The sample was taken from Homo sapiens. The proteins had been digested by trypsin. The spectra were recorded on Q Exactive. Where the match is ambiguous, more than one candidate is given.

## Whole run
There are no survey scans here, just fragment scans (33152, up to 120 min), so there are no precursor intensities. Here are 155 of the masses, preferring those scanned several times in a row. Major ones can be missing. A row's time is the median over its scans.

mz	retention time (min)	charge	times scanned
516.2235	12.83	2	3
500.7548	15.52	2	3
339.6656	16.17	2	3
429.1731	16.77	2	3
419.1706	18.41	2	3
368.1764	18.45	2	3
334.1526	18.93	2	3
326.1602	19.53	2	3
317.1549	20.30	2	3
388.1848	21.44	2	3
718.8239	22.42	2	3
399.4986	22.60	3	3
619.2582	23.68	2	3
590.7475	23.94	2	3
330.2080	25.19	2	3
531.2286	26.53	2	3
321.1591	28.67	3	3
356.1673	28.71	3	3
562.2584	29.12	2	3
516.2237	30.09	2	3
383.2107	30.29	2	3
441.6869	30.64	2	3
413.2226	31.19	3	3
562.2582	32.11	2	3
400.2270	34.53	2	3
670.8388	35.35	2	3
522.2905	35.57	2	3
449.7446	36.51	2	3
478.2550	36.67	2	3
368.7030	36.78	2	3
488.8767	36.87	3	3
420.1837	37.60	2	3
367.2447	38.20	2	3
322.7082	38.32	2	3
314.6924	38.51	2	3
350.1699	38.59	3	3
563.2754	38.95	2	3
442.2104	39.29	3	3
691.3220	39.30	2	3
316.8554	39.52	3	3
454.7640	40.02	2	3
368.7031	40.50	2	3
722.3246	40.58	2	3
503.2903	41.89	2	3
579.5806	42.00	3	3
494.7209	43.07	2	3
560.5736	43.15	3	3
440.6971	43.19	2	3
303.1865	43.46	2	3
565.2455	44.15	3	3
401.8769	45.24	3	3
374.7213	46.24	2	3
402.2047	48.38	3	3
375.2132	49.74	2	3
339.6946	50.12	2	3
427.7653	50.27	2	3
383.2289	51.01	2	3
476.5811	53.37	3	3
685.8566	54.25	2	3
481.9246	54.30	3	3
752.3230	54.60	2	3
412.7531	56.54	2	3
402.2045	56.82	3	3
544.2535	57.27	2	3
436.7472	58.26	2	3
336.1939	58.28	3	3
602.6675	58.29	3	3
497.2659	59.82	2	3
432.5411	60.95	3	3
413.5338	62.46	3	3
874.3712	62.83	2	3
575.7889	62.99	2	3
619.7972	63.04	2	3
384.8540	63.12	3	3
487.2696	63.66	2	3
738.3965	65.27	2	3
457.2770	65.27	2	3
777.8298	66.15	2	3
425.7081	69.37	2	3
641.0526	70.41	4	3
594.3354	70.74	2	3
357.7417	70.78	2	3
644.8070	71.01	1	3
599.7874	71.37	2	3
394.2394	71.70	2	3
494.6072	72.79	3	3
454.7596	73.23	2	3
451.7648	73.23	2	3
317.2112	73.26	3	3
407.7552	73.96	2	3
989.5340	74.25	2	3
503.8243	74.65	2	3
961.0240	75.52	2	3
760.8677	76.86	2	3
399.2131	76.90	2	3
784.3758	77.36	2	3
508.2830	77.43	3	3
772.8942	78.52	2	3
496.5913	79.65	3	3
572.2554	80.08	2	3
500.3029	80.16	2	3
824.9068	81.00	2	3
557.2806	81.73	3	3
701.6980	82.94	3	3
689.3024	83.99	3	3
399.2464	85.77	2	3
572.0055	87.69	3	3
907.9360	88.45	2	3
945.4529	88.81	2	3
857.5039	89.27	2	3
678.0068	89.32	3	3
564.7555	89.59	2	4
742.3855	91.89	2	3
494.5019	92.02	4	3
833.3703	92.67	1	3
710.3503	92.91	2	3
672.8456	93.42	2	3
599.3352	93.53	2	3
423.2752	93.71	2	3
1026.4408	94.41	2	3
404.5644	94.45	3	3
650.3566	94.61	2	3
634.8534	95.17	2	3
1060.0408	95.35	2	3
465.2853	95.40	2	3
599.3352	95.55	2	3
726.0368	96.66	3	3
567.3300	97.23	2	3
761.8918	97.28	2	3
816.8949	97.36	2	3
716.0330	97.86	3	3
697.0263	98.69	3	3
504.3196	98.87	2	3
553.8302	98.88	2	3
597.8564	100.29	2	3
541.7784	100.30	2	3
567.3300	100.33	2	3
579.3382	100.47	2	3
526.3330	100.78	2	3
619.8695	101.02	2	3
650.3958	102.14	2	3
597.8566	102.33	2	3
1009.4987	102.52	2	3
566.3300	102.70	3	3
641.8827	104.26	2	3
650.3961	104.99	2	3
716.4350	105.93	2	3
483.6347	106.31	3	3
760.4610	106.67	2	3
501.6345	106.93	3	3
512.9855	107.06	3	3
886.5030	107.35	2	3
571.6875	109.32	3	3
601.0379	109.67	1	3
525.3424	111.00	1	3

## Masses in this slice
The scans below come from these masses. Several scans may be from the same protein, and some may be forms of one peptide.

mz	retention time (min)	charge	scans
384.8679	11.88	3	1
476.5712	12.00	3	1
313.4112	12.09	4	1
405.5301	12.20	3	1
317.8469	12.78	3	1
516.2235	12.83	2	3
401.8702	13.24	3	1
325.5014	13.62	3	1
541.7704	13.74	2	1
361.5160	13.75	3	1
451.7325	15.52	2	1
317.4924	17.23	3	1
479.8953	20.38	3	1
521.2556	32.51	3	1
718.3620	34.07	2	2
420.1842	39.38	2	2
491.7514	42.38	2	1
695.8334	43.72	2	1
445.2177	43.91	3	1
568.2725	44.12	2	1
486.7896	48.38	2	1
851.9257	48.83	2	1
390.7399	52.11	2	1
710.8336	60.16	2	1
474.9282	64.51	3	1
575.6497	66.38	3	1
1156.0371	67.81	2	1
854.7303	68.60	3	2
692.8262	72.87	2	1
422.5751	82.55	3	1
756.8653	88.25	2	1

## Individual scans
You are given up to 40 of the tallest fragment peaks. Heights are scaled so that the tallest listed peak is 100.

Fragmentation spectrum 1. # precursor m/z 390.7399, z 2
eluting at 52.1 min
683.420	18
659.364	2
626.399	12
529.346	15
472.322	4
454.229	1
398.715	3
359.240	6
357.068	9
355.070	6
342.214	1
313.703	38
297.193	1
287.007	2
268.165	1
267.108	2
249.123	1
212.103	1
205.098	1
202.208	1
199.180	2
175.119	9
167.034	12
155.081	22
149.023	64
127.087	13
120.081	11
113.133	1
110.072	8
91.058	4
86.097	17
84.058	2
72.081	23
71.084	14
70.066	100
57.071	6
Marked peaks: 175.119 y1 +R, 359.240 y3 +AI, 472.322 y4 +L, 529.346 y5 +G, 626.399 y6 +P, 313.703 y6^2+, 683.420 y7 +G, 342.214 y7^2+, 155.081 b2 +PG, 127.087 a2, 212.103 int(GPG), 268.165 int(PGL), 70.066 Imm-P, 86.097 Imm-L/I
Shortlist:
#1 PGPGLAIR - secure

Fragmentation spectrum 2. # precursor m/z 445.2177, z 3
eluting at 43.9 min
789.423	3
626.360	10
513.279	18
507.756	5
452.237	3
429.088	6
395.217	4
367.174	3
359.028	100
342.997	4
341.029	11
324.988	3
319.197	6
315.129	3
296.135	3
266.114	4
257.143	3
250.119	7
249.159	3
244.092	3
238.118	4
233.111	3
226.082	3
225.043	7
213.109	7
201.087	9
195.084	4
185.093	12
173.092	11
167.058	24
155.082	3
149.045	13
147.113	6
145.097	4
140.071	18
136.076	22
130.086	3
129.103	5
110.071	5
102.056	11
Marked peaks: 147.113 y1 +K, 319.197 y3 +TA, 513.279 y5 +GH, 257.143 y5^2+, 626.360 y6 +L, 789.423 y7 +Y, 395.217 y7^2+, 452.237 y8^2+ +N, 129.103 y1-18, 130.086 y1-17, 507.756 y9-18^2+, 102.056 a1, 296.135 int(GHT), 315.129 int(AEN), 367.174 int(GHTA), 110.071 Imm-H, 136.076 Imm-Y
Shortlist:
#1 ETAENYLGHTAK - secure

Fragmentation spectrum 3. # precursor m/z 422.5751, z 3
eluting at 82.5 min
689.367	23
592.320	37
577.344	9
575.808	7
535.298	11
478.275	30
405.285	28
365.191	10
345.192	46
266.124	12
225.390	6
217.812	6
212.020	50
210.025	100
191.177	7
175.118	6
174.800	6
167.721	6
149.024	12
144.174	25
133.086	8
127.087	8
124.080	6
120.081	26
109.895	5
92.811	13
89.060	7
Marked peaks: 175.118 y1 +R, 535.298 y5, 592.320 y6 +G, 689.367 y7 +P, 345.192 y7^2+, 266.124 b3 +AHG, 365.191 b4 +V, 478.275 b5 +L, 577.344 b6 +V, 120.081 Imm-F
Shortlist:
#1 AHGVLVPGGFGVR - secure

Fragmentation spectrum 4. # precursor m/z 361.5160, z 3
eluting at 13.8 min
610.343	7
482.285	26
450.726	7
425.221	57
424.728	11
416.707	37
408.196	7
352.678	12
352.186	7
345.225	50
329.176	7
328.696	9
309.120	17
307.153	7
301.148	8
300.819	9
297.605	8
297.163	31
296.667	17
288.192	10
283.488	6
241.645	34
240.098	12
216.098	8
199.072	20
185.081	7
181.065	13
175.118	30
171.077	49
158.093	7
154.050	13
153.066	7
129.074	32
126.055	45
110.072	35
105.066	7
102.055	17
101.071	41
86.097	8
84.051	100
Marked peaks: 175.118 y1 +R, 345.225 y3 +GL, 482.285 y4 +H, 241.645 y4^2+, 610.343 y5 +Q, 158.093 y1-17, 297.163 y5-17^2+, 425.221 y7-17^2+, 199.072 b2-18, 102.055 a1, 86.097 Imm-L/I, 101.071 Imm-Q, 110.072 Imm-H
Shortlist:
#1 ESQQQHGLR - secure

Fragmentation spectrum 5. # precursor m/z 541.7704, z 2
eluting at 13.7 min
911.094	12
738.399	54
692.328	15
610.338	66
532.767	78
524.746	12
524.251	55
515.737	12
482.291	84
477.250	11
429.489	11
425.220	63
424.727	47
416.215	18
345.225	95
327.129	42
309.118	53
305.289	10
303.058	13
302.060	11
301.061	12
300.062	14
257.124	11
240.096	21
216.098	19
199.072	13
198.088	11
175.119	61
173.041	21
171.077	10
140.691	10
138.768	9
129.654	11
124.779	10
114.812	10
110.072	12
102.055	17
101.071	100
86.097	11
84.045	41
The same neutral mass as scan 4, at another charge and at about the same time. The peaks in common include that scan's y1, y3 and y5.
Marked peaks: 175.119 y1 +R, 345.225 y3 +GL, 610.338 y5 +QH, 738.399 y6 +Q, 477.250 y8^2+ +SQ, 425.220 y7-17^2+, 199.072 b2-18, 327.129 b3-18, 102.055 a1, 532.767 precursor-18^2+, 198.088 int(SQ-18), 216.098 int(SQ), 257.124 int(QQ), 84.045 Imm-E-18, 86.097 Imm-L/I, 101.071 Imm-Q, 110.072 Imm-H
Shortlist:
#1 ESQQQHGLR - secure

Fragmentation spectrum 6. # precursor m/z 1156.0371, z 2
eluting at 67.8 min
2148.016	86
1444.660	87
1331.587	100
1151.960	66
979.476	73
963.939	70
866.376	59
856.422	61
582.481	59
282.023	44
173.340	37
Marked peaks: nothing assigned
Shortlist: not identified

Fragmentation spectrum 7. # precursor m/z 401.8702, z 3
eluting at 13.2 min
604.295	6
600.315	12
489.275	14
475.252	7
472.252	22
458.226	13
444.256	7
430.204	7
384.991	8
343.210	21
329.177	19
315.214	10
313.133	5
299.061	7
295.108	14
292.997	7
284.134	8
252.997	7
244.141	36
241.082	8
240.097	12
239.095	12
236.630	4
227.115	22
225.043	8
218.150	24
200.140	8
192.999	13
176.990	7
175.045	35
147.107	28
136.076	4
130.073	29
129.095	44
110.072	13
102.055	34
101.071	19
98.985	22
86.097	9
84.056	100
Marked peaks: 218.150 y2 +AK, 475.252 y4 +QE, 604.295 y5 +E, 244.141 b2 +SR, 343.210 b3 +V, 472.252 b4 +E, 236.630 b4^2+, 600.315 b5 +Q, 200.140 y2-18, 458.226 y4-17, 227.115 b2-17, 315.214 a3, 444.256 a4, 101.071 Imm-Q, 102.055 Imm-E
Shortlist:
#1 SRVEQEQEAK - secure

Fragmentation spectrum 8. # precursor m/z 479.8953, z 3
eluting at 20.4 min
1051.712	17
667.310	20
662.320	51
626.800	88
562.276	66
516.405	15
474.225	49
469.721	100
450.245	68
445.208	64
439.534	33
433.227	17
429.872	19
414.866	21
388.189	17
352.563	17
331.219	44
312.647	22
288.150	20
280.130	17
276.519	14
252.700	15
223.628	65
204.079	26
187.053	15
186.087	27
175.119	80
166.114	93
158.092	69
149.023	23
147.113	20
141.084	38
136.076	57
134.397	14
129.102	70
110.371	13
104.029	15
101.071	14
Marked peaks: 175.119 y1 +R, 331.219 y2 +R, 166.114 y2^2+, 223.628 y3^2+ +D, 288.150 y4^2+ +E, 388.189 y6^2+ +AE, 469.721 y7^2+ +Y, 562.276 y8^2+ +K[Carbamidomethyl], 626.800 y9^2+ +E, 662.320 y10^2+ +A, 186.087 b2 +NA, 158.092 a2, 474.225 precursor-17^3+, 136.076 Imm-Y
Shortlist:
#1 NAEK[Carbamidomethyl]YAEEDRR - favoured

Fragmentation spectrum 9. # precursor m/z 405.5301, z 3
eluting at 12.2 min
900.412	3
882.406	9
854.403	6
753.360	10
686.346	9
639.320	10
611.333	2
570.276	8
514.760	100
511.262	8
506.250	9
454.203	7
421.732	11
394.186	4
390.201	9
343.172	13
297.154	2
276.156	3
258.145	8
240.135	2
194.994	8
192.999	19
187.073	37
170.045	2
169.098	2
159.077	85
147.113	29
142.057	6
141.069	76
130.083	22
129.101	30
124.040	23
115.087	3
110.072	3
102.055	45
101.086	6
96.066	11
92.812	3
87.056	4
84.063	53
Marked peaks: 147.113 y1 +K, 276.156 y2 +E, 390.201 y3 +N, 686.346 y6 +PAQ, 421.732 y7^2+ +R, 514.760 y9^2+ +GE, 187.073 b2 +GE, 129.101 y1-18, 258.145 y2-18, 506.250 y9-17^2+, 570.276 y10-18^2+, 159.077 a2, 169.098 int(PA), 297.154 int(PAQ), 343.172 int(GER), 87.056 Imm-N, 102.055 Imm-E
Shortlist:
#1 GEGERPAQNEK - secure

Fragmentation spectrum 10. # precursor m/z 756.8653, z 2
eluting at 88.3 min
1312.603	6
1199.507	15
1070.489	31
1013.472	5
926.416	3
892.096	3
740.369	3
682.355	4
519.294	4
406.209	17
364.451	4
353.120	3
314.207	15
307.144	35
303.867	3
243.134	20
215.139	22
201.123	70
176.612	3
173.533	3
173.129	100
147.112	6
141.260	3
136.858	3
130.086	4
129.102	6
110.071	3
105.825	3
Marked peaks: 147.112 y1 +K, 307.144 y2 +C[Carbamidomethyl], 406.209 y3 +V, 519.294 y4 +L, 682.355 y5 +Y, 926.416 y7 +DE, 1013.472 y8 +S, 1070.489 y9 +G, 1199.507 y10 +E, 1312.603 y11 +L, 201.123 b2 +SI, 314.207 b3 +L, 129.102 y1-18, 130.086 y1-17, 173.129 a2, 215.139 int(LE-28), 243.134 int(LE)
Shortlist:
#1 SILEGSDEYLVC[Carbamidomethyl]K - secure

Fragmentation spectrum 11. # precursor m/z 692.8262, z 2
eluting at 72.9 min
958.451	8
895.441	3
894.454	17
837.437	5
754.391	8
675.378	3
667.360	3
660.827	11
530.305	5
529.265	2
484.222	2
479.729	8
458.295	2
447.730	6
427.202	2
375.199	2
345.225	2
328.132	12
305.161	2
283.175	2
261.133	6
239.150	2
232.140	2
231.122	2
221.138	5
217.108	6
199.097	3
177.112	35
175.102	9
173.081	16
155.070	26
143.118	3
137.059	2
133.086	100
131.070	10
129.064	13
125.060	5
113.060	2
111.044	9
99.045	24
Marked peaks: nothing assigned
Shortlist: no peptide assigned

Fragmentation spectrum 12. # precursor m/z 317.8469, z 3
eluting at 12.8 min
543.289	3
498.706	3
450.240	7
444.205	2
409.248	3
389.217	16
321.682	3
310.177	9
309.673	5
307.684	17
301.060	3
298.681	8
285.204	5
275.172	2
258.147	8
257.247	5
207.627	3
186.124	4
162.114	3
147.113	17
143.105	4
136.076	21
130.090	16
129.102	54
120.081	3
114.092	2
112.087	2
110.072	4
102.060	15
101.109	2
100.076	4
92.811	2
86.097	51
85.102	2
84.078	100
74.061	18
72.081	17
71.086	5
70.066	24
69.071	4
Marked peaks: 147.113 y1 +K, 74.061 y1^2+, 310.177 y2 +Y, 409.248 y3 +V, 285.204 b2 +RK, 143.105 b2^2+, 207.627 b3^2+ +E, 543.289 b4 +E, 321.682 b5^2+ +V, 129.102 y1-18, 72.081 Imm-V, 101.109 Imm-K, 112.087 Imm-R-17, 136.076 Imm-Y
Shortlist:
#1 RKEEVYK - probable

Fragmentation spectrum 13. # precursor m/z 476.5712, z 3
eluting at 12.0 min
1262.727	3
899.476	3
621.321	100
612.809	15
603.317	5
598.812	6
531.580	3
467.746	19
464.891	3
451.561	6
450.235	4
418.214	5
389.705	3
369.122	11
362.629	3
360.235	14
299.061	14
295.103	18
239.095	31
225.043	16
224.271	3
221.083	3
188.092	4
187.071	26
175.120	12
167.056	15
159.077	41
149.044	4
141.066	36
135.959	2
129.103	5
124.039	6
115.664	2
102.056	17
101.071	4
Marked peaks: 175.120 y1 +R, 360.235 y2 +K[Carbamidomethyl], 603.317 y4 +NE, 899.476 y7 +PAQ, 450.235 y7^2+, 621.321 y10^2+ +GER, 187.071 b2 +GE, 612.809 y10-17^2+, 159.077 a2, 101.071 Imm-Q, 102.056 Imm-E
Shortlist:
#1 GEGERPAQNEK[Carbamidomethyl]R - outside chance

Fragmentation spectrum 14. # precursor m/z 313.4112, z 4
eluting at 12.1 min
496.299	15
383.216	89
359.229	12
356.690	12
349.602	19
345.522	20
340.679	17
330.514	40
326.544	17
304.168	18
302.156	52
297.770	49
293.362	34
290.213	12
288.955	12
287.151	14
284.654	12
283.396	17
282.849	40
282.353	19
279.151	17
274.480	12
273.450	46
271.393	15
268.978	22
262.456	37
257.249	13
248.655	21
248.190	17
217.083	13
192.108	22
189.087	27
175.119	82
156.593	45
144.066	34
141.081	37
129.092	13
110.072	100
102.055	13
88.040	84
Marked peaks: 175.119 y1 +R, 156.593 y2^2+ +H, 383.216 y3 +A, 192.108 y3^2+, 496.299 y4 +I, 248.655 y4^2+, 356.690 y6^2+ +SE, 345.522 y8^3+ +H[Carbamidomethyl]K, 284.654 y9^4+ +T, 217.083 b2 +DT, 304.168 y5-18^2+, 88.040 a1, 189.087 a2, 102.055 Imm-E, 110.072 Imm-H
Shortlist:
#1 DTH[Carbamidomethyl]KSEIAHR - outside chance
#2 DTHK[Carbamidomethyl]SEIAHR - outside chance
#3 D[Carbamidomethyl]THKSEIAHR - outside chance

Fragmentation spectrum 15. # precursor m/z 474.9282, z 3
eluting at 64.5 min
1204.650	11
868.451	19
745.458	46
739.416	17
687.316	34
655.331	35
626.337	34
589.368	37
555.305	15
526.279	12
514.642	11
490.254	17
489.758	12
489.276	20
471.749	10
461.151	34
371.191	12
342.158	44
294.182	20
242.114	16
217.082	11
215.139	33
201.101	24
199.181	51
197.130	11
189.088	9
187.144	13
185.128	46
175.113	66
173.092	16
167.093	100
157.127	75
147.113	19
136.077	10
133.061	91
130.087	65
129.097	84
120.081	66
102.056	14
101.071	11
Marked peaks: 489.276 y4, 626.337 y5 +H, 739.416 y6 +L, 868.451 y7 +E, 185.128 b2 +LA, 555.305 b5 +EIQ, 489.758 y8-18^2+, 490.254 y8-17^2+, 101.071 Imm-Q, 102.056 Imm-E
Shortlist:
#1 LAEIQELHQSVR - probable

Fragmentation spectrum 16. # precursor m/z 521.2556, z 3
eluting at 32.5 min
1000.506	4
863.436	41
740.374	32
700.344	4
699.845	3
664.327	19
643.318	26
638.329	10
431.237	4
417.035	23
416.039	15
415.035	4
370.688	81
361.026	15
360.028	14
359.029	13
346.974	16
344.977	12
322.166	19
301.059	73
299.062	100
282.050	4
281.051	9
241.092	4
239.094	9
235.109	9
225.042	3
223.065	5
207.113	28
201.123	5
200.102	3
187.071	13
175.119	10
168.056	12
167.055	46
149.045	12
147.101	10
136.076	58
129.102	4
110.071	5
Marked peaks: 175.119 y1 +R, 638.329 y6, 863.436 y8 +PQ, 1000.506 y9 +H, 664.327 y12^2+ +AQQ, 699.845 y13^2+ +A, 235.109 b2 +YA, 207.113 a2, 110.071 Imm-H, 136.076 Imm-Y, 700.344 y13^2+ M+1
Shortlist:
#1 YAAQQHPQAAASYR - favoured

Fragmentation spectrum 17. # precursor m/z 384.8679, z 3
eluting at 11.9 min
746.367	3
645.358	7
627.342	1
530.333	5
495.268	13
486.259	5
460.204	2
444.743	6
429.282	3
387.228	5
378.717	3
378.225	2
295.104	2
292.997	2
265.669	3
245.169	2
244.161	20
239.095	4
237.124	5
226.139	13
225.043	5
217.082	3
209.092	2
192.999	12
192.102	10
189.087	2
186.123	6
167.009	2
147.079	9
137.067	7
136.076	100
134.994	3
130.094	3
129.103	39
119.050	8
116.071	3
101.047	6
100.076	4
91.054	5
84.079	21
Marked peaks: 429.282 y4, 530.333 y5 +T, 265.669 y5^2+, 645.358 y6 +D, 387.228 y7^2+ +K, 444.743 y8^2+ +D, 495.268 y9^2+ +T, 129.103 y1-18, 627.342 y6-18, 378.225 y7-18^2+, 378.717 y7-17^2+, 486.259 y9-18^2+, 237.124 a2, 186.123 int(GK), 189.087 int(TD-28), 217.082 int(TD), 460.204 int(TDKD), 136.076 Imm-Y
Shortlist:
#1 YTDKDTGKPK - secure

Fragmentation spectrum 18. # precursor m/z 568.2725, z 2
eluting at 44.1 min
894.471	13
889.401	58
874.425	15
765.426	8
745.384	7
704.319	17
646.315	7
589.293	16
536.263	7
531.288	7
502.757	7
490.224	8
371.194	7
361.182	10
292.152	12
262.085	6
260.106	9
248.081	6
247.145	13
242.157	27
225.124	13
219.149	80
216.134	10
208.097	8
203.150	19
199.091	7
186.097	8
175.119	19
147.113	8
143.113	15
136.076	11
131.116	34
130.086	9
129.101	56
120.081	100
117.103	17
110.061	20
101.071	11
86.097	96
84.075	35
Marked peaks: 175.119 y1 +R, 361.182 y3 +GE, 490.224 y4 +E, 589.293 y5 +V, 704.319 y6 +D, 889.401 y8 +GQ, 247.145 b2 +FV, 646.315 b6, 219.149 a2, 101.071 Imm-Q, 120.081 Imm-F
Shortlist:
#1 FVGQDVEGER - secure

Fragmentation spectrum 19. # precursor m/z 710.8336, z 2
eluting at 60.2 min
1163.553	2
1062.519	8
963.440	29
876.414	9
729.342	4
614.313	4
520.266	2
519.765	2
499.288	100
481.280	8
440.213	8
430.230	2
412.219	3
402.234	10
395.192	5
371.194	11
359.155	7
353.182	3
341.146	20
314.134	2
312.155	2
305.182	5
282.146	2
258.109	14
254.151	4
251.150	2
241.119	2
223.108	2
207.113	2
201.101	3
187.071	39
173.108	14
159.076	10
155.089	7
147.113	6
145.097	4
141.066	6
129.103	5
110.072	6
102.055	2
Marked peaks: 147.113 y1 +K, 305.182 y3 +SA, 402.234 y4 +P, 499.288 y5 +P, 614.313 y6 +D, 729.342 y7 +D, 876.414 y8 +F, 963.440 y9 +S, 1062.519 y10 +V, 1163.553 y11 +T, 187.071 b2 +GE, 258.109 b3 +A, 359.155 b4 +T, 129.103 y1-18, 481.280 y5-18, 341.146 b4-18, 440.213 b5-18, 159.076 a2, 282.146 int(PPS), 353.182 int(PPSA), 102.055 Imm-E
Shortlist:
#1 GEATVSFDDPPSAK - secure

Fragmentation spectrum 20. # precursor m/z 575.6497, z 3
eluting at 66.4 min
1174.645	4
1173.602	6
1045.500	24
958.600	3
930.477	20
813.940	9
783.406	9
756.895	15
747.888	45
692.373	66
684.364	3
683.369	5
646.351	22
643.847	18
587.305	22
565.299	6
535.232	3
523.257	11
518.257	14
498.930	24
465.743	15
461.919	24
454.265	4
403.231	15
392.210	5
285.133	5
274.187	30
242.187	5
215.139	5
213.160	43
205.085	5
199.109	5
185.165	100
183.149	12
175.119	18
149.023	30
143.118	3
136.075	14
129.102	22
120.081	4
Marked peaks: 175.119 y1 +R, 274.187 y2 +V, 403.231 y3 +E, 518.257 y4 +D, 646.351 y5 +K, 783.406 y6 +H, 392.210 y6^2+, 930.477 y7 +F, 465.743 y7^2+, 1045.500 y8 +D, 523.257 y8^2+, 1173.602 y9 +K, 587.305 y9^2+, 643.847 y10^2+ +L, 692.373 y11^2+ +P, 461.919 y11^3+, 756.895 y12^2+ +E, 213.160 b2 +VI, 683.369 y11-18^2+, 747.888 y12-18^2+, 185.165 a2, 242.187 int(LK), 285.133 int(FH), 454.265 int(PLKD), 120.081 Imm-F
Shortlist:
#1 VIEPLKDFHKDEVR - secure

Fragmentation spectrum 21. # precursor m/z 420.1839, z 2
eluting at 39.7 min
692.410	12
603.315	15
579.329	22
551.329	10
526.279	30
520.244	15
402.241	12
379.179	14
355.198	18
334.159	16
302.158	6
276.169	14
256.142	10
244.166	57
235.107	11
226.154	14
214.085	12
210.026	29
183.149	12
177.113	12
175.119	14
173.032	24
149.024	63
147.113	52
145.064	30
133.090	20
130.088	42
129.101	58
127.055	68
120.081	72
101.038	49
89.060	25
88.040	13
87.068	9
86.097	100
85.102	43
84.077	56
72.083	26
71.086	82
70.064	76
Marked peaks: nothing assigned
Shortlist: no peptide assigned

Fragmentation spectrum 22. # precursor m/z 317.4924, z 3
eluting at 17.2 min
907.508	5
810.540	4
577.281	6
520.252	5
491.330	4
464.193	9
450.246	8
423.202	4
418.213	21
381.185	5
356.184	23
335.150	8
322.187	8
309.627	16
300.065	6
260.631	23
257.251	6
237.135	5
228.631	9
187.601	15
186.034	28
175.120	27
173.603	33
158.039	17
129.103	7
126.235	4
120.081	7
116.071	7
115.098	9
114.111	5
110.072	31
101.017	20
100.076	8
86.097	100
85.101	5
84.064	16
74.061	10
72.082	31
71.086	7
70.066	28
Marked peaks: 175.120 y1 +R, 335.150 y2 +C[Carbamidomethyl], 464.193 y3 +E, 577.281 y4 +L, 237.135 b2 +HV, 187.601 b3^2+ +H, 356.184 b3-18, 72.082 Imm-V, 86.097 Imm-L/I, 110.072 Imm-H
Shortlist:
#1 HVHLEC[Carbamidomethyl]R - probable

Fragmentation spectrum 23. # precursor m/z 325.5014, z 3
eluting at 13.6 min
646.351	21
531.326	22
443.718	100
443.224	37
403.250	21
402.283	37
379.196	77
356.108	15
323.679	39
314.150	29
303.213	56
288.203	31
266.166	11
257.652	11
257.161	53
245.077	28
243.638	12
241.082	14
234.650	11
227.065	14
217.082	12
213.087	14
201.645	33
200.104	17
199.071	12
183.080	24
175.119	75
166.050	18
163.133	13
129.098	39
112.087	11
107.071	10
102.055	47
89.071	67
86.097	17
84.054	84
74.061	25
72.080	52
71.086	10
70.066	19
Marked peaks: 175.119 y1 +R, 303.213 y2 +K, 402.283 y3 +V, 201.645 y3^2+, 531.326 y4 +E, 266.166 y4^2+, 646.351 y5 +D, 323.679 y5^2+, 200.104 b2 +AQ, 257.161 y4-18^2+, 257.652 y4-17^2+, 379.196 y6-18^2+, 443.224 y7-18^2+, 443.718 y7-17^2+, 217.082 int(ED-28), 227.065 int(ED-18), 245.077 int(ED), 72.080 Imm-V, 102.055 Imm-E, 112.087 Imm-R-17
Shortlist:
#1 AQEDEVKR - secure

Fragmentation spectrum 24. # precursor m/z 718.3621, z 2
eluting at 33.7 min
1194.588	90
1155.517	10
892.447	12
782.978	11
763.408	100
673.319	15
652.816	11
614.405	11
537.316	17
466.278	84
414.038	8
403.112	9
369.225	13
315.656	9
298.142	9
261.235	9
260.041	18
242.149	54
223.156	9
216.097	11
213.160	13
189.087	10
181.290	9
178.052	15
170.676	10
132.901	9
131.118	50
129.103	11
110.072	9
Marked peaks: 369.225 y3 +PPR, 466.278 y4 +P, 537.316 y5 +A, 763.408 y7 +PE, 892.447 y8 +E, 1194.588 y11 +SSQ, 242.149 b2 +LQ, 673.319 b6, 652.816 y12-18^2+, 216.097 int(QS), 298.142 int(PEA)
Shortlist:
#1 LQSSQEPEAPPPR - secure

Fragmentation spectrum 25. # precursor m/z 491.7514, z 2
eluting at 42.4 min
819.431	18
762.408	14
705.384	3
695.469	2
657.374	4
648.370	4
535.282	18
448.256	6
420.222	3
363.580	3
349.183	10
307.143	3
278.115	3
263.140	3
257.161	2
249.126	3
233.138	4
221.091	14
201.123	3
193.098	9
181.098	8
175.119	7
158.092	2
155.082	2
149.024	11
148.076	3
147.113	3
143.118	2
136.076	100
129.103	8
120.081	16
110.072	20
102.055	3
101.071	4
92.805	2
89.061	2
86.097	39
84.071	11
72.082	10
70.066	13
Marked peaks: 175.119 y1 +R, 349.183 y3 +SS, 448.256 y4 +V, 535.282 y5 +S, 648.370 y6 +L, 705.384 y7 +G, 762.408 y8 +G, 819.431 y9 +G, 221.091 b2 +YG, 278.115 b3 +G, 158.092 y1-17, 193.098 a2, 201.123 int(LS), 72.082 Imm-V, 86.097 Imm-L/I, 136.076 Imm-Y
Shortlist:
#1 YGGGLSVSSR - secure

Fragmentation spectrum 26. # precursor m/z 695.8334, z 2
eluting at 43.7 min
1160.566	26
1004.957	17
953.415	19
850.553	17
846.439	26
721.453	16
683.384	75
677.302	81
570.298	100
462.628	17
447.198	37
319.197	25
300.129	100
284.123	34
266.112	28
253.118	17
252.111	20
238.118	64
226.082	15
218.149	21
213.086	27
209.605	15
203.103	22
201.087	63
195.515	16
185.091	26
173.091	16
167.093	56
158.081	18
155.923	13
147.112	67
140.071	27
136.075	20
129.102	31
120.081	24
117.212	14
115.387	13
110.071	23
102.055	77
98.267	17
Compared with scan 2, the neutral mass is about 57.02 Da heavier. Recurring here: that scan's y1 and y3. Shifted by that mass: that scan's y5 to 570.298, y6 to 683.384, y7 to 846.439.
Marked peaks: 147.112 y1 +K, 218.149 y2 +A, 319.197 y3 +T, 570.298 y5 +GH[Carbamidomethyl], 683.384 y6 +L, 846.439 y7 +Y, 1160.566 y10 +AEN, 129.102 y1-18, 213.086 b2-18, 284.123 b3-18, 102.055 a1, 203.103 a2, 173.091 int(TA), 201.087 int(AE), 110.071 Imm-H, 136.075 Imm-Y
Shortlist:
#1 ETAENYLGH[Carbamidomethyl]TAK - favoured

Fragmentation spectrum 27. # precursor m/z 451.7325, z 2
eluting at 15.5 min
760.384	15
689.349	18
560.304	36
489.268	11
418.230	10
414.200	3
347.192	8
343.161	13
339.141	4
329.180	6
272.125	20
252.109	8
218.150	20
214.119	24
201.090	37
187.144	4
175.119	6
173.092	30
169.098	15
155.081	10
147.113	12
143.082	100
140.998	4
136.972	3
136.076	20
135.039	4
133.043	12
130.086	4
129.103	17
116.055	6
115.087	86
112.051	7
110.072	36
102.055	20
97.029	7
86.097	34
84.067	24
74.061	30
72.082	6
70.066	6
Marked peaks: 147.113 y1 +K, 218.150 y2 +A, 347.192 y3 +E, 418.230 y4 +A, 489.268 y5 +A, 560.304 y6 +A, 689.349 y7 +E, 760.384 y8 +A, 143.082 b2 +AA, 214.119 b3 +A, 343.161 b4 +E, 414.200 b5 +A, 129.103 y1-18, 130.086 y1-17, 329.180 y3-18, 115.087 a2, 272.125 int(AAE), 102.055 Imm-E
Shortlist:
#1 AAAEAAAEAK - secure

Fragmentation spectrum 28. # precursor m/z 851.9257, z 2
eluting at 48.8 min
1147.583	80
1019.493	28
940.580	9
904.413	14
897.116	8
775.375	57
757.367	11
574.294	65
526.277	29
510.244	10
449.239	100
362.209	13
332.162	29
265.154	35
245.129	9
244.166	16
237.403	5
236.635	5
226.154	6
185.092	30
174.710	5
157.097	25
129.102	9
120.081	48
Marked peaks: nothing assigned
Shortlist: no reliable match

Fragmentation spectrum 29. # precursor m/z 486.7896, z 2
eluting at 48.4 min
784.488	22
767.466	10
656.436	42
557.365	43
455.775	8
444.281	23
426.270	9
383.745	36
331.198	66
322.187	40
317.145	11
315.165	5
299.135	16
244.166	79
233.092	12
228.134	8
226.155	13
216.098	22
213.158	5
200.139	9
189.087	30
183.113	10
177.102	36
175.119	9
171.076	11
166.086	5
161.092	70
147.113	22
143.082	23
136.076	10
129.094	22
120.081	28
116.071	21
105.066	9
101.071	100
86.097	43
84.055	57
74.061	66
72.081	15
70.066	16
Marked peaks: 147.113 y1 +K, 244.166 y2 +P, 331.198 y3 +S, 444.281 y4 +L, 557.365 y5 +L, 656.436 y6 +V, 784.488 y7 +Q, 189.087 b2 +TS, 317.145 b3 +Q, 226.155 y2-18, 426.270 y4-18, 767.466 y7-17, 383.745 y7-18^2+, 171.076 b2-18, 299.135 b3-18, 74.061 a1, 161.092 a2, 200.139 int(QV-28), 213.158 int(VL), 216.098 int(SQ), 228.134 int(QV), 315.165 int(SQV), 70.066 Imm-P, 72.081 Imm-V, 86.097 Imm-L/I, 101.071 Imm-Q
Shortlist:
#1 TSQVLLSPK - secure

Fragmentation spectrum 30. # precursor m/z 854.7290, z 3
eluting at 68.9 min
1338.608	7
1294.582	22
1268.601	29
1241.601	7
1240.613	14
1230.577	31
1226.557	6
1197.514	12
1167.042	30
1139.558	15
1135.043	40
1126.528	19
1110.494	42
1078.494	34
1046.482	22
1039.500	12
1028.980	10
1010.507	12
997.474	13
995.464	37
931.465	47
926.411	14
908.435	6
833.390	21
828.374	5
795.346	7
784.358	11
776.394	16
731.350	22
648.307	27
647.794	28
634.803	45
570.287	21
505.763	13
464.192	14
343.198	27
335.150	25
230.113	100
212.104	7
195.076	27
Marked peaks: 908.435 y8, 995.464 y9 +S, 1110.494 y10 +D
Shortlist:
#1 SPSPKESGRSHWDDSTSDSELEK isolated at M+1 - uncertain
#2 YEC[Carbamidomethyl]PIC[Carbamidomethyl]LMALREAVQTPC[Carbamidomethyl]GHR isolated at M+1 - outside chance

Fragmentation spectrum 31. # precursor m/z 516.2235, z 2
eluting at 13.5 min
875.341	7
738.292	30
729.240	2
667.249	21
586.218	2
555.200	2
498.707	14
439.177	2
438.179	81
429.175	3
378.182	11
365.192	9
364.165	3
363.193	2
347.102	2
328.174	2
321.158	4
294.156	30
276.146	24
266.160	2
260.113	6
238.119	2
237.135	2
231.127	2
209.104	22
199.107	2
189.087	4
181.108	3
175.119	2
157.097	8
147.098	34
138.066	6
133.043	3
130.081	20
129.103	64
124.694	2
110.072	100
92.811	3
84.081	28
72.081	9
Marked peaks: nothing assigned
Shortlist: unknown

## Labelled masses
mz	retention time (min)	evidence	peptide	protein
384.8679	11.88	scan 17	YTDKDTGKPK	TAF15
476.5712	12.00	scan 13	GEGERPAQNEK[Carbamidomethyl]R (only a guess)	HNRNPM, if the peptide is right
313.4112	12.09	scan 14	DTH[Carbamidomethyl]KSEIAHR (only a guess)	ALB of Bos taurus, a contaminant, if the peptide is right
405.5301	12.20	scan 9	GEGERPAQNEK	HNRNPM
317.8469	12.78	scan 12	RKEEVYK	CCDC22
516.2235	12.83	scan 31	unknown	-
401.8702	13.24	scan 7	SRVEQEQEAK	RANBP3
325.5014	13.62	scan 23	AQEDEVKR	SCFD1
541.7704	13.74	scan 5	ESQQQHGLR	SRP68
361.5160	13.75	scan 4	ESQQQHGLR	SRP68
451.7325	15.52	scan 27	AAAEAAAEAK	MAGED2
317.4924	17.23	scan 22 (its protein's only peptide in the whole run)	HVHLEC[Carbamidomethyl]R	WRAP53 (rests on one peptide)
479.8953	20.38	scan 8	NAEK[Carbamidomethyl]YAEEDRR (uncertain)	HSPA9, if the peptide is right
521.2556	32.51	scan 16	YAAQQHPQAAASYR (uncertain)	RBM14, if the peptide is right
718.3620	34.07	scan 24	LQSSQEPEAPPPR	MAGED2
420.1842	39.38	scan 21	unknown	-
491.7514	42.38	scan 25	YGGGLSVSSR	KRT16 (or a close relative), a contaminant
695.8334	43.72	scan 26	ETAENYLGH[Carbamidomethyl]TAK (uncertain)	HSPA9, if the peptide is right
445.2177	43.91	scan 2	ETAENYLGHTAK	HSPA9
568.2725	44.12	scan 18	FVGQDVEGER	CTPS1
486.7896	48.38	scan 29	TSQVLLSPK	-
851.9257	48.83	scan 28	unknown	-
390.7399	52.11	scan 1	PGPGLAIR	GMPS
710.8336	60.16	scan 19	GEATVSFDDPPSAK	TAF15 (or a close relative)
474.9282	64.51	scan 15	LAEIQELHQSVR	CCDC22
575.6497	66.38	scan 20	VIEPLKDFHKDEVR	GMPS
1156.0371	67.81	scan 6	unknown	-
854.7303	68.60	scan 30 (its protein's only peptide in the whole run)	SPSPKESGRSHWDDSTSDSELEK isolated at M+1 (uncertain)	MAP1A, if the peptide is right (rests on one peptide)
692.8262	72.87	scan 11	unknown	-
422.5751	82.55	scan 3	AHGVLVPGGFGVR	CTPS1
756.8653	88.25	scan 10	SILEGSDEYLVC[Carbamidomethyl]K	-

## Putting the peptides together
- Scans 1 and 20: 2 peptides of GMP synthase [glutamine-hydrolyzing] (GMPS, P49915). These scans cover residues 407-420 and 439-446 of its 693 residues.
- Scans 3 and 18: 2 peptides of CTP synthase 1 (CTPS1, P17812). These scans cover residues 364-376 and 499-508 of its 591 residues.
- Scans 12 and 15: 2 peptides of Coiled-coil domain-containing protein 22 (CCDC22, O60826). These scans cover residues 450-461 and 469-475 of its 627 residues.
- Scans 17 and 19: 2 peptides of TATA-binding protein-associated factor 2N (TAF15, Q92804). These scans cover residues 274-297 of its 592 residues. 1 of the peptides could also come from a close relative.
- Scans 24 and 27: 2 peptides of Melanoma-associated antigen D2 (MAGED2, Q9UNF1). These scans cover residues 262-274 and 485-494 of its 606 residues.